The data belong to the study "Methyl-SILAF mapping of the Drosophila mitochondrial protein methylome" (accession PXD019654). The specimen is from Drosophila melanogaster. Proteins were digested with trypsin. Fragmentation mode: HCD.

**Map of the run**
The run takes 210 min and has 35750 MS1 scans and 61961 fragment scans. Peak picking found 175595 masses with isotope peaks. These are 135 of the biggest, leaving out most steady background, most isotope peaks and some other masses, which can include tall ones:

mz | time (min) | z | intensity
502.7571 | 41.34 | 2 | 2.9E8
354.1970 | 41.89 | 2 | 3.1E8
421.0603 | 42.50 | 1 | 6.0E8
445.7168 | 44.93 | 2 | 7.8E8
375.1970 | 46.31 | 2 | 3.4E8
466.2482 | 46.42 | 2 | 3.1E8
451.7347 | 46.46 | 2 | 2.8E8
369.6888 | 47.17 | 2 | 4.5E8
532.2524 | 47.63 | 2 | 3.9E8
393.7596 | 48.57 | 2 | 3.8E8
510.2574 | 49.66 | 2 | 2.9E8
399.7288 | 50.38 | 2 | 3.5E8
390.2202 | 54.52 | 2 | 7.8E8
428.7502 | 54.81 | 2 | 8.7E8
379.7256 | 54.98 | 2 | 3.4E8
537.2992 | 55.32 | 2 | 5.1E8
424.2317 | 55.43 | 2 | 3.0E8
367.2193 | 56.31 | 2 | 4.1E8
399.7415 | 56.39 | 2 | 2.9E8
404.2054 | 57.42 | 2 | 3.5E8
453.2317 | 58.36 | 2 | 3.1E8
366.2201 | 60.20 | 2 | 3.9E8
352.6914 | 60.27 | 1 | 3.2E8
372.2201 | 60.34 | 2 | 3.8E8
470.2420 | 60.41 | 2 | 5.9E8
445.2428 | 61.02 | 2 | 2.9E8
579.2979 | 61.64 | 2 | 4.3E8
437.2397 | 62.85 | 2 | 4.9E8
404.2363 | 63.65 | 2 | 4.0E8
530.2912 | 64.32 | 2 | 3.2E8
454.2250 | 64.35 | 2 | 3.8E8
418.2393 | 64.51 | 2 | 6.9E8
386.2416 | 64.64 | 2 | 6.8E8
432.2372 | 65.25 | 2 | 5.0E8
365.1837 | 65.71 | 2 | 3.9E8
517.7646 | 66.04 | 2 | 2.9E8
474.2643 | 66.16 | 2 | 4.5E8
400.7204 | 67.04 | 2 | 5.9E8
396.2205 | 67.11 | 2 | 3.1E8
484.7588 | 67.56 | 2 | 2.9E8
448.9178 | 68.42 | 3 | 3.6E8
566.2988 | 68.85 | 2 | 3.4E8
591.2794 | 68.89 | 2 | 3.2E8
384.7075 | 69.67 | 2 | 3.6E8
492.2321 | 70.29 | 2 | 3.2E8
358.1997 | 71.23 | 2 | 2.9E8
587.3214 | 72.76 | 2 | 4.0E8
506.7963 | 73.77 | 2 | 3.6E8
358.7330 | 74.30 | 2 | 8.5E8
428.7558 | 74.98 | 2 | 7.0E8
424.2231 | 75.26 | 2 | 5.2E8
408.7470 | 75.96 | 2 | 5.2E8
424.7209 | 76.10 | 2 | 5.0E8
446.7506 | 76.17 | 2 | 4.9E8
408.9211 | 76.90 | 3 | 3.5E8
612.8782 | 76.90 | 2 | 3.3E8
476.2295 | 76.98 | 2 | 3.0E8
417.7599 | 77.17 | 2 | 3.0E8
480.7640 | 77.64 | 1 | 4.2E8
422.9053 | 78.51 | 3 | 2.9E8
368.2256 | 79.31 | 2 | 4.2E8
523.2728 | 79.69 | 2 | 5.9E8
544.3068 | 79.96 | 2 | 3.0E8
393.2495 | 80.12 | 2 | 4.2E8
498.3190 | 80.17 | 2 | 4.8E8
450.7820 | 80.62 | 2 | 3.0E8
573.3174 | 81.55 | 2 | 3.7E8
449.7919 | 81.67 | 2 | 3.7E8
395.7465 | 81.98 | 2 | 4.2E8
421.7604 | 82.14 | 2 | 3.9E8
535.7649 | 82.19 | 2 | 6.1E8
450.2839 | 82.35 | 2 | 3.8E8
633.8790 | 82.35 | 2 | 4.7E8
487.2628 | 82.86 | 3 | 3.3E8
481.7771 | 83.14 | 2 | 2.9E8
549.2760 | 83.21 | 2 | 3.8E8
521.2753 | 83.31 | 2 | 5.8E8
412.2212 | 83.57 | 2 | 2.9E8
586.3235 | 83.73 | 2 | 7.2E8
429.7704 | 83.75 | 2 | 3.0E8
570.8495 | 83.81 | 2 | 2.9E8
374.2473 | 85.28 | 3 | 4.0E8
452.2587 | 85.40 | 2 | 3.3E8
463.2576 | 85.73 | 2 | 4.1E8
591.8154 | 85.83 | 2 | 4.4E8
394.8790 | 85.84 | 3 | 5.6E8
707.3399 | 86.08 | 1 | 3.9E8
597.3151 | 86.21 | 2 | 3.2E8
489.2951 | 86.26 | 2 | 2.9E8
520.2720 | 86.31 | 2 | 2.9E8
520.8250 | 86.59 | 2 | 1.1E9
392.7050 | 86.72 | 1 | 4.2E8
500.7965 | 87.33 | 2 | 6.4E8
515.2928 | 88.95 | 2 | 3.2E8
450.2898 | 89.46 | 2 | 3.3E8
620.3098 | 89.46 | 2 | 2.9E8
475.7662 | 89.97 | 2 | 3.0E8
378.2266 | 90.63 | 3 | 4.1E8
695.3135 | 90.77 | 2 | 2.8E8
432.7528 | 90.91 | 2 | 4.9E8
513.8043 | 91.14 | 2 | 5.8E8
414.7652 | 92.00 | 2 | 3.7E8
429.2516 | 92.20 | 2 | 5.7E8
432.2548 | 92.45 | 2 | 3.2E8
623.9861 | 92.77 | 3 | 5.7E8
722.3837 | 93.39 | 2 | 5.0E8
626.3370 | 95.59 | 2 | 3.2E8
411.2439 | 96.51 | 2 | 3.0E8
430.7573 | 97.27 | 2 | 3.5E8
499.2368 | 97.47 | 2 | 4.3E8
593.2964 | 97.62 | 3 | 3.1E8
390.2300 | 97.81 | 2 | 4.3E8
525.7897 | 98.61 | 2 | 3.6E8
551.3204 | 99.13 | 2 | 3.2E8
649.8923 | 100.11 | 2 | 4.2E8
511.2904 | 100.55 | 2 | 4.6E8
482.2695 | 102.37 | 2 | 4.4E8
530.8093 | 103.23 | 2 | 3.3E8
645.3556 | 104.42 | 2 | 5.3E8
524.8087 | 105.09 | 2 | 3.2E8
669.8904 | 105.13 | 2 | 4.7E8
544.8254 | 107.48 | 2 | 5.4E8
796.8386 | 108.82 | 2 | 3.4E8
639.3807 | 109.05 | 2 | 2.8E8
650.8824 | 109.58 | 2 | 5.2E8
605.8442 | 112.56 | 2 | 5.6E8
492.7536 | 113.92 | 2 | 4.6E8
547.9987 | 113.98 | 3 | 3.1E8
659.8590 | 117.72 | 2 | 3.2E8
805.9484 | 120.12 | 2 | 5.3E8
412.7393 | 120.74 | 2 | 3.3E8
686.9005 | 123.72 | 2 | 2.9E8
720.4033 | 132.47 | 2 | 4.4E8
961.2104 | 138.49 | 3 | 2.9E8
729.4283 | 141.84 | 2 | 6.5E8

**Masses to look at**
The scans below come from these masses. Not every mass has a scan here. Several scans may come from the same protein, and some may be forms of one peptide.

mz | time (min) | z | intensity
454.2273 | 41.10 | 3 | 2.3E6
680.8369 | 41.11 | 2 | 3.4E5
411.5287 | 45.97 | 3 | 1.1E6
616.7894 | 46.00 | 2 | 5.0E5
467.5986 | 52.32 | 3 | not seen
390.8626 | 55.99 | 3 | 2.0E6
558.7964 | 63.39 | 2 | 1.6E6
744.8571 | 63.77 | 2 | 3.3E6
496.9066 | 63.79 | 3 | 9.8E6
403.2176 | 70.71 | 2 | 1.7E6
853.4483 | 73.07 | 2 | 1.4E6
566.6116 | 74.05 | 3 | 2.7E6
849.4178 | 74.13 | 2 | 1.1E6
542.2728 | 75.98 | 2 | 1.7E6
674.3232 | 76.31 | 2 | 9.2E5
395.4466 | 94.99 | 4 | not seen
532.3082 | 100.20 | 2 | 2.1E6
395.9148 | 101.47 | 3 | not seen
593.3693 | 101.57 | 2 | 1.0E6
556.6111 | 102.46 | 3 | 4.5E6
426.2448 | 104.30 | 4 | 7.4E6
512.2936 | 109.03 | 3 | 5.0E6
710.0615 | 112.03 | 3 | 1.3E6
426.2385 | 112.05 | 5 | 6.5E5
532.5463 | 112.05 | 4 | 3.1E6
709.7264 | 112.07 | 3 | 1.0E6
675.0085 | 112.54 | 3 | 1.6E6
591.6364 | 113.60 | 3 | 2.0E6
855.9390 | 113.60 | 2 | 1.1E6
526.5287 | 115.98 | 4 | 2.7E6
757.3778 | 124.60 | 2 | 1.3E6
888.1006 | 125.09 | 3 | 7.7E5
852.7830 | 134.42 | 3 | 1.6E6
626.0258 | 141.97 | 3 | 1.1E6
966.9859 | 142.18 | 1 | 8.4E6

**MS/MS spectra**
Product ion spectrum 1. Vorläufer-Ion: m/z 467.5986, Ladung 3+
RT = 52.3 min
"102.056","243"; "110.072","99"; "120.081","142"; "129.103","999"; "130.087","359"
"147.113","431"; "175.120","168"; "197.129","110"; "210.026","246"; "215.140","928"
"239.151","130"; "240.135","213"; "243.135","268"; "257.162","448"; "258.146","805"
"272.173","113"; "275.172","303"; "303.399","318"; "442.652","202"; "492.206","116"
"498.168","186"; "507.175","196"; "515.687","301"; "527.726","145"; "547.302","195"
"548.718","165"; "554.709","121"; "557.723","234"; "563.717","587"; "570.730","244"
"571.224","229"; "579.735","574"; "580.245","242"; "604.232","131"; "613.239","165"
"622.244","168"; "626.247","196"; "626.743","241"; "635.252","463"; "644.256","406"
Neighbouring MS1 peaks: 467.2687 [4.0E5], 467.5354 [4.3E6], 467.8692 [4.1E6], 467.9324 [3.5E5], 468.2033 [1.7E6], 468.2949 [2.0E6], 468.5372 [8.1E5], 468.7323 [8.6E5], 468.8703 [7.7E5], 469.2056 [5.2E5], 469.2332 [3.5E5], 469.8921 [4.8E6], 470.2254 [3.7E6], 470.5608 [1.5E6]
Possible sequences:
* RKVVQNEFQPR - 90%
Assigned peaks: 102.056 -> immonium E | 120.081 -> immonium F | 175.120 -> y1 | 272.173 -> y2 | 547.302 -> y4

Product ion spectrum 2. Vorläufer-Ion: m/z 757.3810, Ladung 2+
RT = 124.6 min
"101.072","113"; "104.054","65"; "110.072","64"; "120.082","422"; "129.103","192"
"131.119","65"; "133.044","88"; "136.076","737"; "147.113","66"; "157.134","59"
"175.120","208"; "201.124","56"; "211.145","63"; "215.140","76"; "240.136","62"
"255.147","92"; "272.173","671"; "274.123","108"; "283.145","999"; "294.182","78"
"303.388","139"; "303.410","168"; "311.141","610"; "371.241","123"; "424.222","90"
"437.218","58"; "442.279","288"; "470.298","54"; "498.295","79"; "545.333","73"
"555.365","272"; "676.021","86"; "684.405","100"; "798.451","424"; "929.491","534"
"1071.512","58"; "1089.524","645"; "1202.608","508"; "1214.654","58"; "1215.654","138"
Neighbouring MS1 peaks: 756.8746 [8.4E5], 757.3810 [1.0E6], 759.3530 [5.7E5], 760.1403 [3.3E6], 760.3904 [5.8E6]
Possible sequences:
* YFLC(cam)MNEIAVPR via the M+1 peak - 90%
Assigned peaks: 104.054 -> immonium M | 120.082 -> immonium F | 133.044 -> immonium C(cam) | 136.076 -> immonium Y | 175.120 -> y1 | 255.147 -> y2-NH3 | 272.173 -> y2 | 274.123 -> internal LC(cam) | 283.145 -> a2 | 311.141 -> b2 | 371.241 -> y3 | 424.222 -> b3 | 442.279 -> y4 | 555.365 -> y5 | 684.405 -> y6 | 798.451 -> y7 | 929.491 -> y8 | 1071.512 -> y9-H2O | 1089.524 -> y9 | 1202.608 -> y10

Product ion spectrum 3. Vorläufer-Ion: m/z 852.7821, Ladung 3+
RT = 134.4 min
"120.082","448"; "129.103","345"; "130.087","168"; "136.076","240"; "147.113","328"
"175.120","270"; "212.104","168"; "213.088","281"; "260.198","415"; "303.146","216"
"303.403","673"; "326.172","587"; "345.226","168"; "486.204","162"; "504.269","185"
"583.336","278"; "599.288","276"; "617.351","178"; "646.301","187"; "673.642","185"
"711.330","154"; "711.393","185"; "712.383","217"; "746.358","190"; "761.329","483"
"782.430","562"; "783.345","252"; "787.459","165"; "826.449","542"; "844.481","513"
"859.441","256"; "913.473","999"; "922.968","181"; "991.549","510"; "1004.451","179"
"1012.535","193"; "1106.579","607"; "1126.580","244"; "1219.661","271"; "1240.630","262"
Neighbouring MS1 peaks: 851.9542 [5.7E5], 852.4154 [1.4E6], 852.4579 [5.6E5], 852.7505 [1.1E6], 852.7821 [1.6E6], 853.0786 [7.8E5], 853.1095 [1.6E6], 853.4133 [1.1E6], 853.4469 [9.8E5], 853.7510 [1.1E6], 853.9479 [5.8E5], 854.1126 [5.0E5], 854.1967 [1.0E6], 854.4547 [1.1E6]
Possible sequences:
* LPDLC(cam)IFLNTQNNVMAQHTAVR via the M+1 peak - 55%
* LPDLC(cam)IFLN(deam)TQNNVMAQHTAVR - 25%
* LPDLC(cam)IFLNTQ(deam)NNVMAQHTAVR - 5%
Assigned peaks (top candidate): 120.082 -> immonium F | 175.120 -> y1 | 213.088 -> internal PD | 326.172 -> b3 | 345.226 -> y3 | 486.204 -> internal PDLC(cam) | 583.336 -> y5 | 599.288 -> b5 | 711.393 -> y6 | 746.358 -> internal PDLC(cam)IF | 782.430 -> y7 | 859.441 -> b7 | 913.473 -> y8 | 1012.535 -> y9 | 1126.580 -> y10 | 1240.630 -> y11

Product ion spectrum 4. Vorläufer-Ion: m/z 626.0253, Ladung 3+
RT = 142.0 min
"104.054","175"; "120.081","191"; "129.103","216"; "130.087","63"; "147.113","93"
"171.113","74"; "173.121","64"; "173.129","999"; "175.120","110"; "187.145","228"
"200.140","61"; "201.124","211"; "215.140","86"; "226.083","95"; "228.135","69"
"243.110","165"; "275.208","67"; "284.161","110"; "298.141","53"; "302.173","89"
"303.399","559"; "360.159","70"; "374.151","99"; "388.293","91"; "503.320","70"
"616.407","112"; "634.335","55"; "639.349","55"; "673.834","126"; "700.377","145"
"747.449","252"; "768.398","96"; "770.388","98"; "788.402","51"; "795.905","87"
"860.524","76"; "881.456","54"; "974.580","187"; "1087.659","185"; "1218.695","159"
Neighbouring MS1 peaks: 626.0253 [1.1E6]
Possible sequences:
* SLTLNQMINIMLDLKK via the M+1 peak - 99%
Assigned peaks: 104.054 -> immonium M | 129.103 -> y1-H2O | 130.087 -> y1-NH3 | 147.113 -> y1 | 173.129 -> a2 | 187.145 -> internal LT-CO | 200.140 -> internal LN-CO | 201.124 -> b2 | 215.140 -> internal LT | 228.135 -> internal LN | 243.110 -> internal NQ | 275.208 -> y2 | 284.161 -> b3-H2O | 302.173 -> b3 | 360.159 -> internal MLD | 374.151 -> internal NQM | 388.293 -> y3 | 503.320 -> y4 | 616.407 -> y5 | 639.349 -> b6-H2O | 747.449 -> y6 | 770.388 -> b7-H2O | 788.402 -> b7 | 860.524 -> y7 | 974.580 -> y8 | 1087.659 -> y9 | 1218.695 -> y10

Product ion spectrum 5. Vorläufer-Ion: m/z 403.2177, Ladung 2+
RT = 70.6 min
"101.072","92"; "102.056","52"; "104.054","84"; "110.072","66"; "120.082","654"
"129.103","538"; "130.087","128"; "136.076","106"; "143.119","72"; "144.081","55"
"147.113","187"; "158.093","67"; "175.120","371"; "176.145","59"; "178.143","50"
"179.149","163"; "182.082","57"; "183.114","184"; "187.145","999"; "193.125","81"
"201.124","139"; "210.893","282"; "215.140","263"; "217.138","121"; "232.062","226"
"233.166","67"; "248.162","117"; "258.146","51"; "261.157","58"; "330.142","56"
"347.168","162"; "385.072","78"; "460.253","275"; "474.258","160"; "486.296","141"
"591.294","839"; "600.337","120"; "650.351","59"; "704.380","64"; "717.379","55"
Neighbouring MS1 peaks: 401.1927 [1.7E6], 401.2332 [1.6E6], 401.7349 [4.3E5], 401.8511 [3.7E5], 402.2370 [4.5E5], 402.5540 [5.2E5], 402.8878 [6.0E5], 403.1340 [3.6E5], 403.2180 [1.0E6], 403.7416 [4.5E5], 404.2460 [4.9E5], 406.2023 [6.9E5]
Possible sequences:
* TLMIGDR - 99%
Assigned peaks: 104.054 -> immonium M | 158.093 -> y1-NH3 | 175.120 -> y1 | 187.145 -> a2 | 215.140 -> b2 | 330.142 -> y3-NH3 | 347.168 -> y3 | 460.253 -> y4 | 591.294 -> y5 | 704.380 -> y6

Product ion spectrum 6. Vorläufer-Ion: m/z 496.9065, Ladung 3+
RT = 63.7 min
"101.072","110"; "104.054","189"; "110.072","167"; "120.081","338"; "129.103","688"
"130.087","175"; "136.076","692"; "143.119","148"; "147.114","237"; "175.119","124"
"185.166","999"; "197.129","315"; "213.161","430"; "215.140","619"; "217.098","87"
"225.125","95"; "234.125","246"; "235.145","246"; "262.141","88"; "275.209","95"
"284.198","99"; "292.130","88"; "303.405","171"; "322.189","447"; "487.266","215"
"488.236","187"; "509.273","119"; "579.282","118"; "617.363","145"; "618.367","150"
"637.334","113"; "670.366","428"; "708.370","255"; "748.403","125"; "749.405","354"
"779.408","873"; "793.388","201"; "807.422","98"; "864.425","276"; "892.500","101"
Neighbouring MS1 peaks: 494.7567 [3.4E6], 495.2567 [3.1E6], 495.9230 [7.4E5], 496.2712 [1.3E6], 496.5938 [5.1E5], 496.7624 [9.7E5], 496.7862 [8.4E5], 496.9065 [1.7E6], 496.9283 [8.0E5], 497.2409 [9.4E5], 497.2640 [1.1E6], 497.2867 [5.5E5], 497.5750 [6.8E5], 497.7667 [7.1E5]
Possible sequences:
* NFYQEHPNVANR - 90%
Assigned peaks: 101.072 -> immonium Q | 110.072 -> immonium H | 120.081 -> immonium F | 136.076 -> immonium Y | 175.119 -> y1 | 234.125 -> a2 | 670.366 -> y6 | 807.422 -> y7

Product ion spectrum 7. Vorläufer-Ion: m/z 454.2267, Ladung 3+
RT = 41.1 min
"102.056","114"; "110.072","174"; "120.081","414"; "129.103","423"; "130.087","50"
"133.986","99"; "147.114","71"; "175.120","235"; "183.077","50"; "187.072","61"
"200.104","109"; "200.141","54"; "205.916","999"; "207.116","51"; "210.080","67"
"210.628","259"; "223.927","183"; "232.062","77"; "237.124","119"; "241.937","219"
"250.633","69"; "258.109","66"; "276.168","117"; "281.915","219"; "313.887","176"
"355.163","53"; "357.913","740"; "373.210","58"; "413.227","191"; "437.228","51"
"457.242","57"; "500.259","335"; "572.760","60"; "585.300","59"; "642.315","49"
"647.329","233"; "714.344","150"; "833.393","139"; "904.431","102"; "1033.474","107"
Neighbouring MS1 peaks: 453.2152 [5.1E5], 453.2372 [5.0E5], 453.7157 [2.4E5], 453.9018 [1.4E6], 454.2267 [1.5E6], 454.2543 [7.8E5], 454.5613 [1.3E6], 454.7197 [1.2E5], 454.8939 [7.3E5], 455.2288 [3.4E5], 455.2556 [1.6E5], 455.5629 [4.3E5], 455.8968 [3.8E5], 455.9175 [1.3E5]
Possible sequences:
* KAQEAGEFSHTR - 99%
Assigned peaks: 102.056 -> immonium E | 110.072 -> immonium H | 120.081 -> immonium F | 175.120 -> y1 | 200.141 -> b2 | 207.116 -> y3(2+) | 250.633 -> y4(2+) | 258.109 -> internal EAG | 276.168 -> y2 | 413.227 -> y3 | 457.242 -> b4 | 500.259 -> y4 | 572.760 -> y10-NH3(2+) | 585.300 -> b6 | 647.329 -> y5 | 714.344 -> b7 | 833.393 -> y7 | 904.431 -> y8 | 1033.474 -> y9

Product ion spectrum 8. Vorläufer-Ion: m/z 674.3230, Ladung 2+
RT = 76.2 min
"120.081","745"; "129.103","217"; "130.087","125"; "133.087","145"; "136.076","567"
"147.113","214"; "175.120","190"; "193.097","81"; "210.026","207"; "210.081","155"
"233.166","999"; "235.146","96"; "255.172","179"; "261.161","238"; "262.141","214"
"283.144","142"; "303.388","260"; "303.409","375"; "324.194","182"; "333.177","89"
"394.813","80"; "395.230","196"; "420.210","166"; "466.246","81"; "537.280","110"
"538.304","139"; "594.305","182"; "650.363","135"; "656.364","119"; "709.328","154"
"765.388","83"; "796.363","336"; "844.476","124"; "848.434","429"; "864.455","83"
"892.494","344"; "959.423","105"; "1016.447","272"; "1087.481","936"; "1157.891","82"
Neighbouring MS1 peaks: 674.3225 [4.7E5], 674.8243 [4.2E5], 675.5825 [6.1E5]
Possible sequences:
* FIAGYSDQYQR - 99%
Assigned peaks: 120.081 -> immonium F | 136.076 -> immonium Y | 175.120 -> y1 | 233.166 -> a2 | 261.161 -> b2 | 466.246 -> y3 | 594.305 -> y4 | 709.328 -> y5 | 796.363 -> y6 | 959.423 -> y7 | 1016.447 -> y8 | 1087.481 -> y9

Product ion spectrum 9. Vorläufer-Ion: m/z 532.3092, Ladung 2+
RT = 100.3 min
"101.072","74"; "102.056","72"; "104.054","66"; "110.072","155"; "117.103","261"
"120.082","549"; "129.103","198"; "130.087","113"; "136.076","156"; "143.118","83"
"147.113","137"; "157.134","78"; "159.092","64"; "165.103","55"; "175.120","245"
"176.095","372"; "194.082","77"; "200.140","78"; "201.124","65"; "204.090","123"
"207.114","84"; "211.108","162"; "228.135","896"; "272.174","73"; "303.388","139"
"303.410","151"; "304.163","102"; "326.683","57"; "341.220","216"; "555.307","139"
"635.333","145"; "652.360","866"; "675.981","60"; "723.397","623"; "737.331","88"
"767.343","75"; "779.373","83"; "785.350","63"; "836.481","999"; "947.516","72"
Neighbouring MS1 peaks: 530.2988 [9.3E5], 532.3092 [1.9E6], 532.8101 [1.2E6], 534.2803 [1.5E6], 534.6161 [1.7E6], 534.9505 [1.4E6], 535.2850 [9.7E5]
Possible sequences:
* VQIAPPWPR - 99%
Assigned peaks: 101.072 -> immonium Q | 159.092 -> immonium W | 175.120 -> y1 | 200.140 -> a2 | 211.108 -> b2-NH3 | 228.135 -> b2 | 272.174 -> y2 | 326.683 -> y5(2+) | 341.220 -> b3 | 555.307 -> y4 | 635.333 -> y5-NH3 | 652.360 -> y5 | 723.397 -> y6 | 836.481 -> y7 | 947.516 -> y8-NH3

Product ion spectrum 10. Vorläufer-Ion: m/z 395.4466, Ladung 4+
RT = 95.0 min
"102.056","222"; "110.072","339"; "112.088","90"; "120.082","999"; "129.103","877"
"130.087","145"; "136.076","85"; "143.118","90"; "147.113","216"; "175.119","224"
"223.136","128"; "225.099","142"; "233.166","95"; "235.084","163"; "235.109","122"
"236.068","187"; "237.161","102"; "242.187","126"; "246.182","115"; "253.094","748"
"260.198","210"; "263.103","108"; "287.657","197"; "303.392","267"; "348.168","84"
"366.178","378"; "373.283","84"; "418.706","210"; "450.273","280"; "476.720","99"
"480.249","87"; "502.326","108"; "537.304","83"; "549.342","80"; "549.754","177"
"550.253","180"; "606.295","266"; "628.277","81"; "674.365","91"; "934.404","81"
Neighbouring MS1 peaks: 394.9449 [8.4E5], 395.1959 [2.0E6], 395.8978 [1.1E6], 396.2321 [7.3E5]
Possible sequences:
* IDHLFDFDENRR via the M+2 peak - 99%
Assigned peaks: 102.056 -> immonium E | 110.072 -> immonium H | 112.088 -> immonium R-NH3 | 120.082 -> immonium F | 175.119 -> y1 | 223.136 -> y3(2+) | 287.657 -> y4(2+) | 348.168 -> b3-H2O | 366.178 -> b3 | 418.706 -> y6(2+) | 549.754 -> y8(2+) | 550.253 -> y8(2+) M+1 | 606.295 -> y9(2+) | 934.404 -> y7-NH3

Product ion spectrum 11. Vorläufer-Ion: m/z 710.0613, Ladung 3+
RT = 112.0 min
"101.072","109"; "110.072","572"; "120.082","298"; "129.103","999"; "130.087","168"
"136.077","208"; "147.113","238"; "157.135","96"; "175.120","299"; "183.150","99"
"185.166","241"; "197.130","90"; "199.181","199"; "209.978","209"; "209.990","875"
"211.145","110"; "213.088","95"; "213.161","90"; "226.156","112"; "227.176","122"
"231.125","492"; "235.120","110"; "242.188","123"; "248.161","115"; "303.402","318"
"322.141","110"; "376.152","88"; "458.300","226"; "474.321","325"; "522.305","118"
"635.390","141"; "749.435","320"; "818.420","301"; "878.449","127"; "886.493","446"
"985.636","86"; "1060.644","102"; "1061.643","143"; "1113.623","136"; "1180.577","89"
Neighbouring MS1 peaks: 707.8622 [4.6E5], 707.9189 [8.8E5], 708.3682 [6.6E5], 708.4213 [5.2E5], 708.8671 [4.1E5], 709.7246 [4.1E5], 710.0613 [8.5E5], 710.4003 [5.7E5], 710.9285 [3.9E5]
Possible sequences:
* ILKHPDYFQVHNLFTVR via the M+1 peak - 99%
Assigned peaks: 101.072 -> immonium Q | 110.072 -> immonium H | 120.082 -> immonium F | 136.077 -> immonium Y | 175.120 -> y1 | 199.181 -> a2 | 227.176 -> b2 | 376.152 -> internal PDY | 474.321 -> b4-H2O | 522.305 -> y4 | 635.390 -> y5 | 749.435 -> y6 | 818.420 -> y13(2+) | 886.493 -> y7 | 1113.623 -> y9

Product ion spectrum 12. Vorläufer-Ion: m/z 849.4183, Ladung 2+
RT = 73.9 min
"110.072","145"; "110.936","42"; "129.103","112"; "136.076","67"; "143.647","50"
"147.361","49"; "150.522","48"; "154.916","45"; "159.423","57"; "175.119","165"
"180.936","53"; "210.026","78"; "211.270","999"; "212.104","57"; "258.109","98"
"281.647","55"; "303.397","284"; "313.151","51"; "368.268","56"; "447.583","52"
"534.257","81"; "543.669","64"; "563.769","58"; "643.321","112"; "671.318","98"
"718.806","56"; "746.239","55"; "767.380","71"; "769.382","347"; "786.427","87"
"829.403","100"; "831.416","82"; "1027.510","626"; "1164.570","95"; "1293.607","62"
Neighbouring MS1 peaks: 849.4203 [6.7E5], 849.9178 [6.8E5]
Possible sequences:
* YIQEHPTPEELADR - 90%
Assigned peaks: 110.072 -> immonium H | 136.076 -> immonium Y | 175.119 -> y1 | 534.257 -> b4 | 643.321 -> a5 | 671.318 -> b5 | 829.403 -> y7 | 1027.510 -> y9 | 1164.570 -> y10 | 1293.607 -> y11

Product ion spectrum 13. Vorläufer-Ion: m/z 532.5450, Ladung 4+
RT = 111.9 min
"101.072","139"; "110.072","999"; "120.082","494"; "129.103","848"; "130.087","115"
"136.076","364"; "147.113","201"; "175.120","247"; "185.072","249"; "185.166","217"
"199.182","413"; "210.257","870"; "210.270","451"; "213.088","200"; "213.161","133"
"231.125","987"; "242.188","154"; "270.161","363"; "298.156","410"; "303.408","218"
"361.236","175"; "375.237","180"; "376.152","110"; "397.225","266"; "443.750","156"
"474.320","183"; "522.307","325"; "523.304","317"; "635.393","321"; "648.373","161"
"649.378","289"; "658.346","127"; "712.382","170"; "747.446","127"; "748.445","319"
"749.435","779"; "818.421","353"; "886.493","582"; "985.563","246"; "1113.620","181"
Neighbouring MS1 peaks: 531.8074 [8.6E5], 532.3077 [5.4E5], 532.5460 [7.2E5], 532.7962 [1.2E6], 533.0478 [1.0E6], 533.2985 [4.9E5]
Possible sequences:
* ILKHPDYFQVHNLFTVR - 99%
Assigned peaks: 101.072 -> immonium Q | 110.072 -> immonium H | 120.082 -> immonium F | 136.076 -> immonium Y | 175.120 -> y1 | 199.182 -> a2 | 213.088 -> internal PD | 242.188 -> internal LK | 375.237 -> y3 | 376.152 -> internal PDY | 443.750 -> y7(2+) | 474.320 -> b4-H2O | 522.307 -> y4 | 635.393 -> y5 | 712.382 -> y11(2+) | 749.435 -> y6 | 818.421 -> y13(2+) | 886.493 -> y7 | 985.563 -> y8 | 1113.620 -> y9

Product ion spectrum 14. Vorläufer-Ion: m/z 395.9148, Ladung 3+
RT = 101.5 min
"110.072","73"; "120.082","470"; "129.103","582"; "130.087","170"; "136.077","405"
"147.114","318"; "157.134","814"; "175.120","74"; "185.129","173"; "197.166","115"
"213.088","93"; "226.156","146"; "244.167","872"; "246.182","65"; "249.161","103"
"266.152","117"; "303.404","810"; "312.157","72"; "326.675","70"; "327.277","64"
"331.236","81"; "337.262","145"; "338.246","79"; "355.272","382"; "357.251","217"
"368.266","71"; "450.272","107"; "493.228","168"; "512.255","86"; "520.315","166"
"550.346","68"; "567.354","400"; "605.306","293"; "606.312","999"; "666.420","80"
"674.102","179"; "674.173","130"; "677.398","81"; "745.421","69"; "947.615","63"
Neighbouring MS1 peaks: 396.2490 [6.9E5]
Possible sequences:
* KLIPDVYLPK - 99%
Assigned peaks: 129.103 -> y1-H2O | 130.087 -> y1-NH3 | 136.077 -> immonium Y | 147.114 -> y1 | 226.156 -> y2-H2O | 244.167 -> y2 | 312.157 -> internal PDV | 327.277 -> a3 | 337.262 -> b3-H2O | 338.246 -> b3-NH3 | 355.272 -> b3 | 357.251 -> y3 | 520.315 -> y4 | 567.354 -> b5 | 666.420 -> b6

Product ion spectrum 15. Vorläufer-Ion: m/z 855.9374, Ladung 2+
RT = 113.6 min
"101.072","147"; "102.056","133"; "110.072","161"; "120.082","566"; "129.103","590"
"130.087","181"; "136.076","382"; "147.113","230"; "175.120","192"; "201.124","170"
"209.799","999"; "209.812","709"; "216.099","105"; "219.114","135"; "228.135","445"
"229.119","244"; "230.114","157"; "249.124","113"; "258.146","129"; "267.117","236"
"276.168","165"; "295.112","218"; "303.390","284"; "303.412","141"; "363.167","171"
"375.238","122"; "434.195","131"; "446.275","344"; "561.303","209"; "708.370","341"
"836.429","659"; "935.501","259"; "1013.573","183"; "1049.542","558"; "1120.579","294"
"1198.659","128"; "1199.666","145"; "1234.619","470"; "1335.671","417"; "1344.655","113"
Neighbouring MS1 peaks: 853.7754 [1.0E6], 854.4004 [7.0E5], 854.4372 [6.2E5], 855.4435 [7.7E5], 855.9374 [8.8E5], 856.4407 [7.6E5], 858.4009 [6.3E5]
Possible sequences:
* GGIFTNANVQFDAVTR via the M+1 peak - 99%
Assigned peaks: 101.072 -> immonium Q | 120.082 -> immonium F | 175.120 -> y1 | 201.124 -> internal VT | 216.099 -> internal TN | 228.135 -> b3 | 249.124 -> internal FT | 276.168 -> y2 | 363.167 -> internal FTN | 375.238 -> y3 | 446.275 -> y4 | 561.303 -> y5 | 708.370 -> y6 | 836.429 -> y7 | 935.501 -> y8 | 1049.542 -> y9 | 1120.579 -> y10 | 1234.619 -> y11 | 1335.671 -> y12

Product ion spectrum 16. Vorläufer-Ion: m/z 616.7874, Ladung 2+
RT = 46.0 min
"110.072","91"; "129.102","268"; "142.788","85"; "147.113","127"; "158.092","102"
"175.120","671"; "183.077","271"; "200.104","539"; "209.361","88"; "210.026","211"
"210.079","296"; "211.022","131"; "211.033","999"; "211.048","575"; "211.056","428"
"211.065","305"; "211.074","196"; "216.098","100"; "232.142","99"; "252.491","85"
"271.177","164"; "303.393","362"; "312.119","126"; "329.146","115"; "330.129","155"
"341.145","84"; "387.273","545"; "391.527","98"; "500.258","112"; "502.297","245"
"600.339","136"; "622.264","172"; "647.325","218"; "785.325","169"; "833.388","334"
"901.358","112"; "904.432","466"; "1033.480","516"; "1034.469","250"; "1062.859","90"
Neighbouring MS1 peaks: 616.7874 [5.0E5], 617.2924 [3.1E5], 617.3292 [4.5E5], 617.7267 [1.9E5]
Compared with scan 7, this peptide measures about 128.10 Da lighter. Recurring here: that scan's y1, y4, y5, y7, y8 and y9. Shifted by that mass: that scan's b4 to 329.146 (b3 here).
Possible sequences:
* AQEAGEFSHTR - 99%
Assigned peaks: 110.072 -> immonium H | 158.092 -> y1-NH3 | 175.120 -> y1 | 183.077 -> b2-NH3 | 200.104 -> b2 | 312.119 -> b3-NH3 | 329.146 -> b3 | 500.258 -> y4 | 647.325 -> y5 | 833.388 -> y7 | 904.432 -> y8 | 1033.480 -> y9

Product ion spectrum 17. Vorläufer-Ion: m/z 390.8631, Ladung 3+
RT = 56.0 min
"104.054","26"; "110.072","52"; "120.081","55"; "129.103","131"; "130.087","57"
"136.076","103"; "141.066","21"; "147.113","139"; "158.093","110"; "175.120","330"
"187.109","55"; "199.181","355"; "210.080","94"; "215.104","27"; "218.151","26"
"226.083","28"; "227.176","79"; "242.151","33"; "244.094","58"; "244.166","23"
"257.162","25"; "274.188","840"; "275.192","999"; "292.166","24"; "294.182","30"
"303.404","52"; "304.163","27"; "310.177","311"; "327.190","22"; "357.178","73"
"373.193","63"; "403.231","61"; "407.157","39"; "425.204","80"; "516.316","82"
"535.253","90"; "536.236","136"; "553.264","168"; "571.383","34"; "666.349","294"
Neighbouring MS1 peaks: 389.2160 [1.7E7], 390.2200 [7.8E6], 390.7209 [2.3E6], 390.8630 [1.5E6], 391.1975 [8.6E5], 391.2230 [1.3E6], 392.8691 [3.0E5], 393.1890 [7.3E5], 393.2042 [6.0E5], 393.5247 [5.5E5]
Possible sequences:
* NAMNSHLVER - 99%
Assigned peaks: 104.054 -> immonium M | 110.072 -> immonium H | 158.093 -> a2 | 175.120 -> y1 | 304.163 -> y2 | 327.190 -> y5(2+) | 403.231 -> y3 | 425.204 -> b8-H2O(2+) | 516.316 -> y4

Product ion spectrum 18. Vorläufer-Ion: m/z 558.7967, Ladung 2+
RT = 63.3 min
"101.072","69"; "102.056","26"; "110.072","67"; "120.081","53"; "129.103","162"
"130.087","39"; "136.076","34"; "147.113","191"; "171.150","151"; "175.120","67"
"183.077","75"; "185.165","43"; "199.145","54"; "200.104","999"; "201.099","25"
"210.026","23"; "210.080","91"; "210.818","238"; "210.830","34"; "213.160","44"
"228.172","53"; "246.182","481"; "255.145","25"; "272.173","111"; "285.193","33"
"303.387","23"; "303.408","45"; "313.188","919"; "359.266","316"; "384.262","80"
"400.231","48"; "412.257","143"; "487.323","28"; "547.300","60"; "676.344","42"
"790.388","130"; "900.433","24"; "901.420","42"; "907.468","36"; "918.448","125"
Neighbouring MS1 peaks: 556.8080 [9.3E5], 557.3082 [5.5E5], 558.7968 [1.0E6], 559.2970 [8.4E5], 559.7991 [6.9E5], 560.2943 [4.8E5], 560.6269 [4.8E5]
Relative to scan 1, the neutral mass is about 284.20 Da lighter. Recurring here: that scan's y1, y2 and y4.
Possible sequences:
* VVQNEFQPR - 99%
Assigned peaks: 101.072 -> immonium Q | 102.056 -> immonium E | 120.081 -> immonium F | 171.150 -> a2 | 175.120 -> y1 | 199.145 -> b2 | 255.145 -> y2-NH3 | 272.173 -> y2 | 400.231 -> y3 | 547.300 -> y4 | 676.344 -> y5 | 790.388 -> y6 | 900.433 -> y7-H2O | 901.420 -> y7-NH3 | 918.448 -> y7

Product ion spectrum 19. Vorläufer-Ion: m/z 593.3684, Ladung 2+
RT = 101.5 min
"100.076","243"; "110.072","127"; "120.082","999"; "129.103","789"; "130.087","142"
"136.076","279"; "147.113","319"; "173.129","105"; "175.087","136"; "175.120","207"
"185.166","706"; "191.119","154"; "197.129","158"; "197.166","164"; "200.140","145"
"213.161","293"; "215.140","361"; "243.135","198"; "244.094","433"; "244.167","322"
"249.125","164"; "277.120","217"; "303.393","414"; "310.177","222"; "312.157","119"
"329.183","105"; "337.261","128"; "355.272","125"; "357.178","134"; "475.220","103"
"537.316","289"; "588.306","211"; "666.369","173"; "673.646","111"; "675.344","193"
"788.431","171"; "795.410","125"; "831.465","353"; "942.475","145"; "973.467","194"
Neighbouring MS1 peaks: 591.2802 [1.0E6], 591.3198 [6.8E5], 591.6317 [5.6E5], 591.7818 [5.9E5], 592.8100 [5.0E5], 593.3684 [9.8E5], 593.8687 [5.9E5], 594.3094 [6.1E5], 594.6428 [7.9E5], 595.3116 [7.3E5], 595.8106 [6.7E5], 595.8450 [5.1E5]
The same neutral mass as scan 14, in a different charge state and at about the same time. The peaks in common include scan 14's b3, y1 and y2.
Possible sequences:
* KLIPDVYLPK - 90%
Assigned peaks: 129.103 -> y1-H2O | 130.087 -> y1-NH3 | 136.076 -> immonium Y | 147.113 -> y1 | 244.167 -> y2 | 337.261 -> b3-H2O | 355.272 -> b3 | 831.465 -> y7

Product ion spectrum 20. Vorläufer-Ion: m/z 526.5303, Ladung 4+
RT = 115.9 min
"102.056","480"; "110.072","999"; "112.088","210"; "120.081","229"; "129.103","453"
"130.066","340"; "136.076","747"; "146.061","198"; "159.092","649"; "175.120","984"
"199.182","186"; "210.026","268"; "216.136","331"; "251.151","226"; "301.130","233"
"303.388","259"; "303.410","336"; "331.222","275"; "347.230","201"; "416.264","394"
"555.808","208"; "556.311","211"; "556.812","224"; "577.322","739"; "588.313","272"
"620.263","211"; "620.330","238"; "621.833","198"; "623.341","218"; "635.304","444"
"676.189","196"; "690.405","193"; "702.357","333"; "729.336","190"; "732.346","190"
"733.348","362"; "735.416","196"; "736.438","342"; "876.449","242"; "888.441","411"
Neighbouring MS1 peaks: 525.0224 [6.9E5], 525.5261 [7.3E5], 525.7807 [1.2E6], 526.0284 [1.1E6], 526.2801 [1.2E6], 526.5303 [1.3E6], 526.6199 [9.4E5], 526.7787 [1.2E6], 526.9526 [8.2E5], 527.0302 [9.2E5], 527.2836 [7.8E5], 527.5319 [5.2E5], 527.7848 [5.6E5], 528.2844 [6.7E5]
Possible sequences: no reliable match

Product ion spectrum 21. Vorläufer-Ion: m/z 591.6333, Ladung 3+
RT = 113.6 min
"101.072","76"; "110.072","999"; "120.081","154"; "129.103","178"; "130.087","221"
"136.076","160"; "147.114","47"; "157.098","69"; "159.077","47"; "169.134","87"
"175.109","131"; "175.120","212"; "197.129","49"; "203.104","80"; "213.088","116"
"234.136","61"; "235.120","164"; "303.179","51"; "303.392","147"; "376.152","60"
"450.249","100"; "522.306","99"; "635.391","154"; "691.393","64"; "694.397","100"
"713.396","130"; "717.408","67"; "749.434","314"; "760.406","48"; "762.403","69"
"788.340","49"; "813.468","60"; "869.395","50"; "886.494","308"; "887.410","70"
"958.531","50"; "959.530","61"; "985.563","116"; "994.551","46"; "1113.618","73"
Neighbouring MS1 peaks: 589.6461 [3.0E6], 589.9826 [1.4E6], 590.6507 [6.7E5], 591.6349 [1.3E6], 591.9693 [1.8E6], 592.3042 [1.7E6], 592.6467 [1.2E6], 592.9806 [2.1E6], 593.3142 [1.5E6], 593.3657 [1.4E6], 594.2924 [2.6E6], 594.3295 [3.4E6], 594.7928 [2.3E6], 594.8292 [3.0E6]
Compared with scan 13, the neutral mass is about 354.27 Da lighter. Shared peaks include scan 13's y1, y4, y5, y6, y7, y8 and y9.
Possible sequences:
* HPDYFQVHNLFTVR - 90%
Assigned peaks: 101.072 -> immonium Q | 110.072 -> immonium H | 120.081 -> immonium F | 136.076 -> immonium Y | 175.120 -> y1 | 213.088 -> internal PD | 235.120 -> b2 | 376.152 -> internal PDY | 522.306 -> y4 | 635.391 -> y5 | 749.434 -> y6 | 788.340 -> b6 | 869.395 -> b7-H2O | 886.494 -> y7 | 887.410 -> b7 | 985.563 -> y8 | 1113.618 -> y9

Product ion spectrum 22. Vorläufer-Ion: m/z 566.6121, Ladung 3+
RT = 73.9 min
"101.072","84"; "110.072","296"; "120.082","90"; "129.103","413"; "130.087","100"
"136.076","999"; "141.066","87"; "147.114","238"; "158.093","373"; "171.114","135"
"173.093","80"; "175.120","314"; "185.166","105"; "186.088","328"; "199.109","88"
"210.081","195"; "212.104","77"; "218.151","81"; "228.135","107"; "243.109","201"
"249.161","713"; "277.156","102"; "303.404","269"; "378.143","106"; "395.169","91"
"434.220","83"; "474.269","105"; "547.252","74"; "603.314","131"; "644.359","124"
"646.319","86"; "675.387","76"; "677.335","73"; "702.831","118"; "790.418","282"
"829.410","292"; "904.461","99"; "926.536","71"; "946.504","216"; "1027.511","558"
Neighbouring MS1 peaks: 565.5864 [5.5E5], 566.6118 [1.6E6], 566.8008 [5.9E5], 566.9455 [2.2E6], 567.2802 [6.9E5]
The same neutral mass as scan 12, in a different charge state and at about the same time. Shared peaks include scan 12's y1, y7 and y9.
Possible sequences:
* YIQEHPTPEELADR - 90%
Assigned peaks: 101.072 -> immonium Q | 110.072 -> immonium H | 136.076 -> immonium Y | 158.093 -> y1-NH3 | 171.114 -> internal PT-CO | 175.120 -> y1 | 199.109 -> internal PT | 249.161 -> a2 | 277.156 -> b2 | 395.169 -> internal QEH | 474.269 -> y4 | 603.314 -> y5 | 702.831 -> y12-NH3(2+) | 829.410 -> y7 | 1027.511 -> y9

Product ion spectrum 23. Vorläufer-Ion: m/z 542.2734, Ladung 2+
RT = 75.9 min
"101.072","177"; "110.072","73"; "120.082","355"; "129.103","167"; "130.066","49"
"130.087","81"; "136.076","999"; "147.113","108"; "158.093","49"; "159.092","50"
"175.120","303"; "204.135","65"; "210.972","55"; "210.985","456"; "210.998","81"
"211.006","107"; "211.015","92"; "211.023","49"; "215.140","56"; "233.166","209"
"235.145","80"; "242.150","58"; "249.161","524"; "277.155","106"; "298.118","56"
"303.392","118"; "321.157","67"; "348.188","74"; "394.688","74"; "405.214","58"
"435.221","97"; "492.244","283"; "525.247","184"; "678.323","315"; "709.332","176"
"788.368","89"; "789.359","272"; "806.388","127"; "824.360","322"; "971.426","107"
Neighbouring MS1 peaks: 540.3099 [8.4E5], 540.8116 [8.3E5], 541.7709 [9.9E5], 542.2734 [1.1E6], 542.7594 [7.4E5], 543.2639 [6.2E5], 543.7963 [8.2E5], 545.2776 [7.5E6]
Possible sequences:
* YLQWGSGSGK via the M+1 peak - 99%
Assigned peaks: 101.072 -> immonium Q | 129.103 -> y1-H2O | 130.087 -> y1-NH3 | 136.076 -> immonium Y | 147.113 -> y1 | 159.092 -> immonium W | 204.135 -> y2 | 242.150 -> internal LQ | 249.161 -> a2 | 277.155 -> b2 | 348.188 -> y4 | 394.688 -> y8-H2O(2+) | 405.214 -> b3 | 435.221 -> y5 | 492.244 -> y6 | 678.323 -> y7 | 788.368 -> y8-H2O | 789.359 -> y8-NH3 | 806.388 -> y8

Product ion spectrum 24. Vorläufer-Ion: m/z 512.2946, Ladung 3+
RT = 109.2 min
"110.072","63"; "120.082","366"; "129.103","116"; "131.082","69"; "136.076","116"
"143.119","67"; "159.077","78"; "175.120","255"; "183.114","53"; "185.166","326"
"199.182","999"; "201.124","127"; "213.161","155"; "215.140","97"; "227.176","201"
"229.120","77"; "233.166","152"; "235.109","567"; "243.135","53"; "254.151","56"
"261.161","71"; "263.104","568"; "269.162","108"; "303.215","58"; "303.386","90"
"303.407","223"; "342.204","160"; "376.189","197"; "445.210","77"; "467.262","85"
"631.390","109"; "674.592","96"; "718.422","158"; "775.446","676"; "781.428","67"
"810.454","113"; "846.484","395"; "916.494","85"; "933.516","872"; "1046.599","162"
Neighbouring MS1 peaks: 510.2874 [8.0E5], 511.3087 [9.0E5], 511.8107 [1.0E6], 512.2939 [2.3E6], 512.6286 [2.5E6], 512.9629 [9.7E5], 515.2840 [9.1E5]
Possible sequences:
* LIDFLSAGSTNLKR - 99%
Assigned peaks: 120.082 -> immonium F | 131.082 -> internal SA-CO | 159.077 -> internal SA | 175.120 -> y1 | 183.114 -> internal LS-H2O | 199.182 -> a2 | 201.124 -> internal LS | 227.176 -> b2 | 229.120 -> internal ID | 233.166 -> internal FL-CO | 235.109 -> internal DF-CO | 261.161 -> internal FL | 263.104 -> internal DF | 303.215 -> y2 | 342.204 -> b3 | 376.189 -> internal IDF | 467.262 -> y9(2+) | 631.390 -> y5 | 718.422 -> y6 | 775.446 -> y7 | 846.484 -> y8 | 916.494 -> y9-NH3 | 933.516 -> y9 | 1046.599 -> y10

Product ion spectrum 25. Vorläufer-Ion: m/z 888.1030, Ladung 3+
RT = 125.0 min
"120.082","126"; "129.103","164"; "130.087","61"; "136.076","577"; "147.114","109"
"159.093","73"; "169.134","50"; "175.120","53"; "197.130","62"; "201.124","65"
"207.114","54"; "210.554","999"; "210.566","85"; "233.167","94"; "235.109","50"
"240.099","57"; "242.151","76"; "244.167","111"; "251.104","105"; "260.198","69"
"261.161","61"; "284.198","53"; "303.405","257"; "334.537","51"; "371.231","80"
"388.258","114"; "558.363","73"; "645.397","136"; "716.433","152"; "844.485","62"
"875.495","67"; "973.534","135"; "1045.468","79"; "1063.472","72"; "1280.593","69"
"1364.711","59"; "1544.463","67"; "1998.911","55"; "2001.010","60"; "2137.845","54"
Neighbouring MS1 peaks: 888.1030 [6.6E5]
Possible sequences:
* FLANQDTDGTYAYDIEQASGIQIK via the M+1 peak - 90%
Assigned peaks: 120.082 -> immonium F | 129.103 -> y1-H2O | 130.087 -> y1-NH3 | 136.076 -> immonium Y | 147.114 -> y1 | 207.114 -> internal YA-CO | 233.167 -> a2 | 235.109 -> internal YA | 242.151 -> internal IQ | 260.198 -> y2 | 261.161 -> b2 | 371.231 -> y3-NH3 | 388.258 -> y3 | 558.363 -> y5 | 645.397 -> y6 | 716.433 -> y7 | 844.485 -> y8 | 973.534 -> y9 | 1045.468 -> b10-H2O | 1063.472 -> b10 | 1364.711 -> y12

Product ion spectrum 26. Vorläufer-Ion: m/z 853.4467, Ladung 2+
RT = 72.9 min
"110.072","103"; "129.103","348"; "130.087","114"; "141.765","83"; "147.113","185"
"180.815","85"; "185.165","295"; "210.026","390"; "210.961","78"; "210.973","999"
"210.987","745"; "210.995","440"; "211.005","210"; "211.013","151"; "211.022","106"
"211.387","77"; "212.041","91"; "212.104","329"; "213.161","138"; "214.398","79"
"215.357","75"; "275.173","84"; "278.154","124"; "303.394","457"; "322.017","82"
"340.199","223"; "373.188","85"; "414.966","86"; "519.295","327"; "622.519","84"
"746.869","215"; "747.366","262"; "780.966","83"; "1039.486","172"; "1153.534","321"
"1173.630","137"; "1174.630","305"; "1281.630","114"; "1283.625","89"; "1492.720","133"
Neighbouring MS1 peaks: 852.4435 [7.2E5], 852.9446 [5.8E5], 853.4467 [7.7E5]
Possible sequences: no reliable match

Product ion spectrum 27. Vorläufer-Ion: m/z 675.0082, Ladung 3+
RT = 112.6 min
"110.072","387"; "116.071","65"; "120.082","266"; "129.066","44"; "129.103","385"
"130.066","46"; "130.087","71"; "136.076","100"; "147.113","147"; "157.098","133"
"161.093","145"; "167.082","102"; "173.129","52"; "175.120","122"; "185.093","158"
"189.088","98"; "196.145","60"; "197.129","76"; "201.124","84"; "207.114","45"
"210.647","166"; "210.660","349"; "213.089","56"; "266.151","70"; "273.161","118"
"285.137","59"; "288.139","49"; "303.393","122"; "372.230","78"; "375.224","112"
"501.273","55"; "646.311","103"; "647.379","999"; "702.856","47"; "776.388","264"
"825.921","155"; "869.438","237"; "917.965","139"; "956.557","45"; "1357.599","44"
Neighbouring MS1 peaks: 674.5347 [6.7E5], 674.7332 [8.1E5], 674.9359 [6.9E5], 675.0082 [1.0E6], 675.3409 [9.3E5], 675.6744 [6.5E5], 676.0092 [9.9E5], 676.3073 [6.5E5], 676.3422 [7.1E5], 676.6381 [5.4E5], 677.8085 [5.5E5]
Possible sequences:
* TSPSVFIPRPETEEFMR - 90%
Assigned peaks: 120.082 -> immonium F | 161.093 -> a2 | 175.120 -> y1 | 189.088 -> b2 | 646.311 -> y10(2+) | 702.856 -> y11(2+) | 776.388 -> y12(2+) | 825.921 -> y13(2+) | 869.438 -> y14(2+) | 917.965 -> y15(2+)

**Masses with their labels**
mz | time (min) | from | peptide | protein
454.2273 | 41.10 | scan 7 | KAQEAGEFSHTR | mRpS2
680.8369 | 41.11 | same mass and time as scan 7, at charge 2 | KAQEAGEFSHTR | mRpS2
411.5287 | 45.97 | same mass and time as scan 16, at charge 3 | AQEAGEFSHTR | mRpS2
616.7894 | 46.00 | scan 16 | AQEAGEFSHTR | mRpS2
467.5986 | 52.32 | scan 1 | RKVVQNEFQPR | rswl
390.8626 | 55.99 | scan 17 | NAMNSHLVER | mRpS2
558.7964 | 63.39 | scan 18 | VVQNEFQPR | rswl
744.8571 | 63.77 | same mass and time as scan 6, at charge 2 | NFYQEHPNVANR | Rm62
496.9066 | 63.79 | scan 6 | NFYQEHPNVANR | Rm62
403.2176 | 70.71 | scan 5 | TLMIGDR | FI11325p (Q9VVL5)
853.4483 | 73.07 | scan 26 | no label | -
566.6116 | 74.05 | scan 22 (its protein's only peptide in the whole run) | YIQEHPTPEELADR | Cpr65Ea-RA (rests on one peptide)
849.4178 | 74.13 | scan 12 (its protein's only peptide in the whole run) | YIQEHPTPEELADR | Cpr65Ea-RA (rests on one peptide)
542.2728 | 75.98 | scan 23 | YLQWGSGSGK via the M+1 peak | rswl
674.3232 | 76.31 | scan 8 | FIAGYSDQYQR | HemK1
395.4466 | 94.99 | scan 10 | IDHLFDFDENRR via the M+2 peak | rswl
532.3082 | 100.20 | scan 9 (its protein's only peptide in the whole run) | VQIAPPWPR | Uncharacterized protein (A8DYU5) (rests on one peptide)
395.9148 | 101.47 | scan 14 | KLIPDVYLPK | FI11325p (Q9VVL5)
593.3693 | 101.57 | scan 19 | KLIPDVYLPK | FI11325p (Q9VVL5)
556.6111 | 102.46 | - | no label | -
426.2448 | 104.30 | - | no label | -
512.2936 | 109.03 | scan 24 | LIDFLSAGSTNLKR | Rm62
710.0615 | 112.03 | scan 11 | ILKHPDYFQVHNLFTVR via the M+1 peak | mRpS2
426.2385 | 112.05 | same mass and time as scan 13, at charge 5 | ILKHPDYFQVHNLFTVR | mRpS2
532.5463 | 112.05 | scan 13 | ILKHPDYFQVHNLFTVR | mRpS2
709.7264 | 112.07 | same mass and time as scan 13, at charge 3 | ILKHPDYFQVHNLFTVR | mRpS2
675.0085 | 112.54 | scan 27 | TSPSVFIPRPETEEFMR | HemK1
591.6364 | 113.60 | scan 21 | HPDYFQVHNLFTVR | mRpS2
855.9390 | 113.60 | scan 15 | GGIFTNANVQFDAVTR via the M+1 peak | mRpS2
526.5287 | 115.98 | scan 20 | no label | -
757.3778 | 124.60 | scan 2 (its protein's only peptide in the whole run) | YFLC(cam)MNEIAVPR via the M+1 peak | FI06483p (B6IDQ8) (rests on one peptide)
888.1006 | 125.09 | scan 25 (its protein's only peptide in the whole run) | FLANQDTDGTYAYDIEQASGIQIK via the M+1 peak | Cpr65Ea-RA (rests on one peptide)
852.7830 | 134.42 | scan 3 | LPDLC(cam)IFLNTQNNVMAQHTAVR via the M+1 peak (uncertain) | mRpS2
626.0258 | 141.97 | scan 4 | SLTLNQMINIMLDLKK via the M+1 peak | rswl
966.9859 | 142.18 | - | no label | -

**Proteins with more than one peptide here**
- Scans 1, 4, 10, 18 and 23: 5 peptides of Mitochondrial ribonuclease P protein 1 homolog (rswl, Q7JUX9). These scans cover residues 330-355, 369-379 and 398-409 of its 446 residues.
- Scans 3, 7, 11, 13, 15, 16, 17 and 21: 7 peptides of Small ribosomal subunit protein uS2m (mRpS2, Q8MSS7). These scans cover residues 45-61, 127-148 and 152-189 of its 264 residues.
- Scans 5, 14 and 19: 2 peptides of FI11325p (Dmel\CG5567, Q9VVL5). These scans cover residues 258-264 and 305-314 of its 330 residues.
- Scans 6 and 24: 2 peptides of ATP-dependent RNA helicase p62 (Rm62, P19109). These scans cover residues 245-256 and 415-428 of its 719 residues.
- Scans 8 and 27: 2 peptides of peptide chain release factor N(5)-glutamine methyltransferase (HemK1, Q95R65). These scans cover residues 124-140 and 309-319 of its 328 residues.
- Scans 12, 22 and 25: 2 peptides of IP21189p (Cpr65Ea-RA, C4XVJ9). These scans cover residues 33-56 and 113-126 of its 133 residues.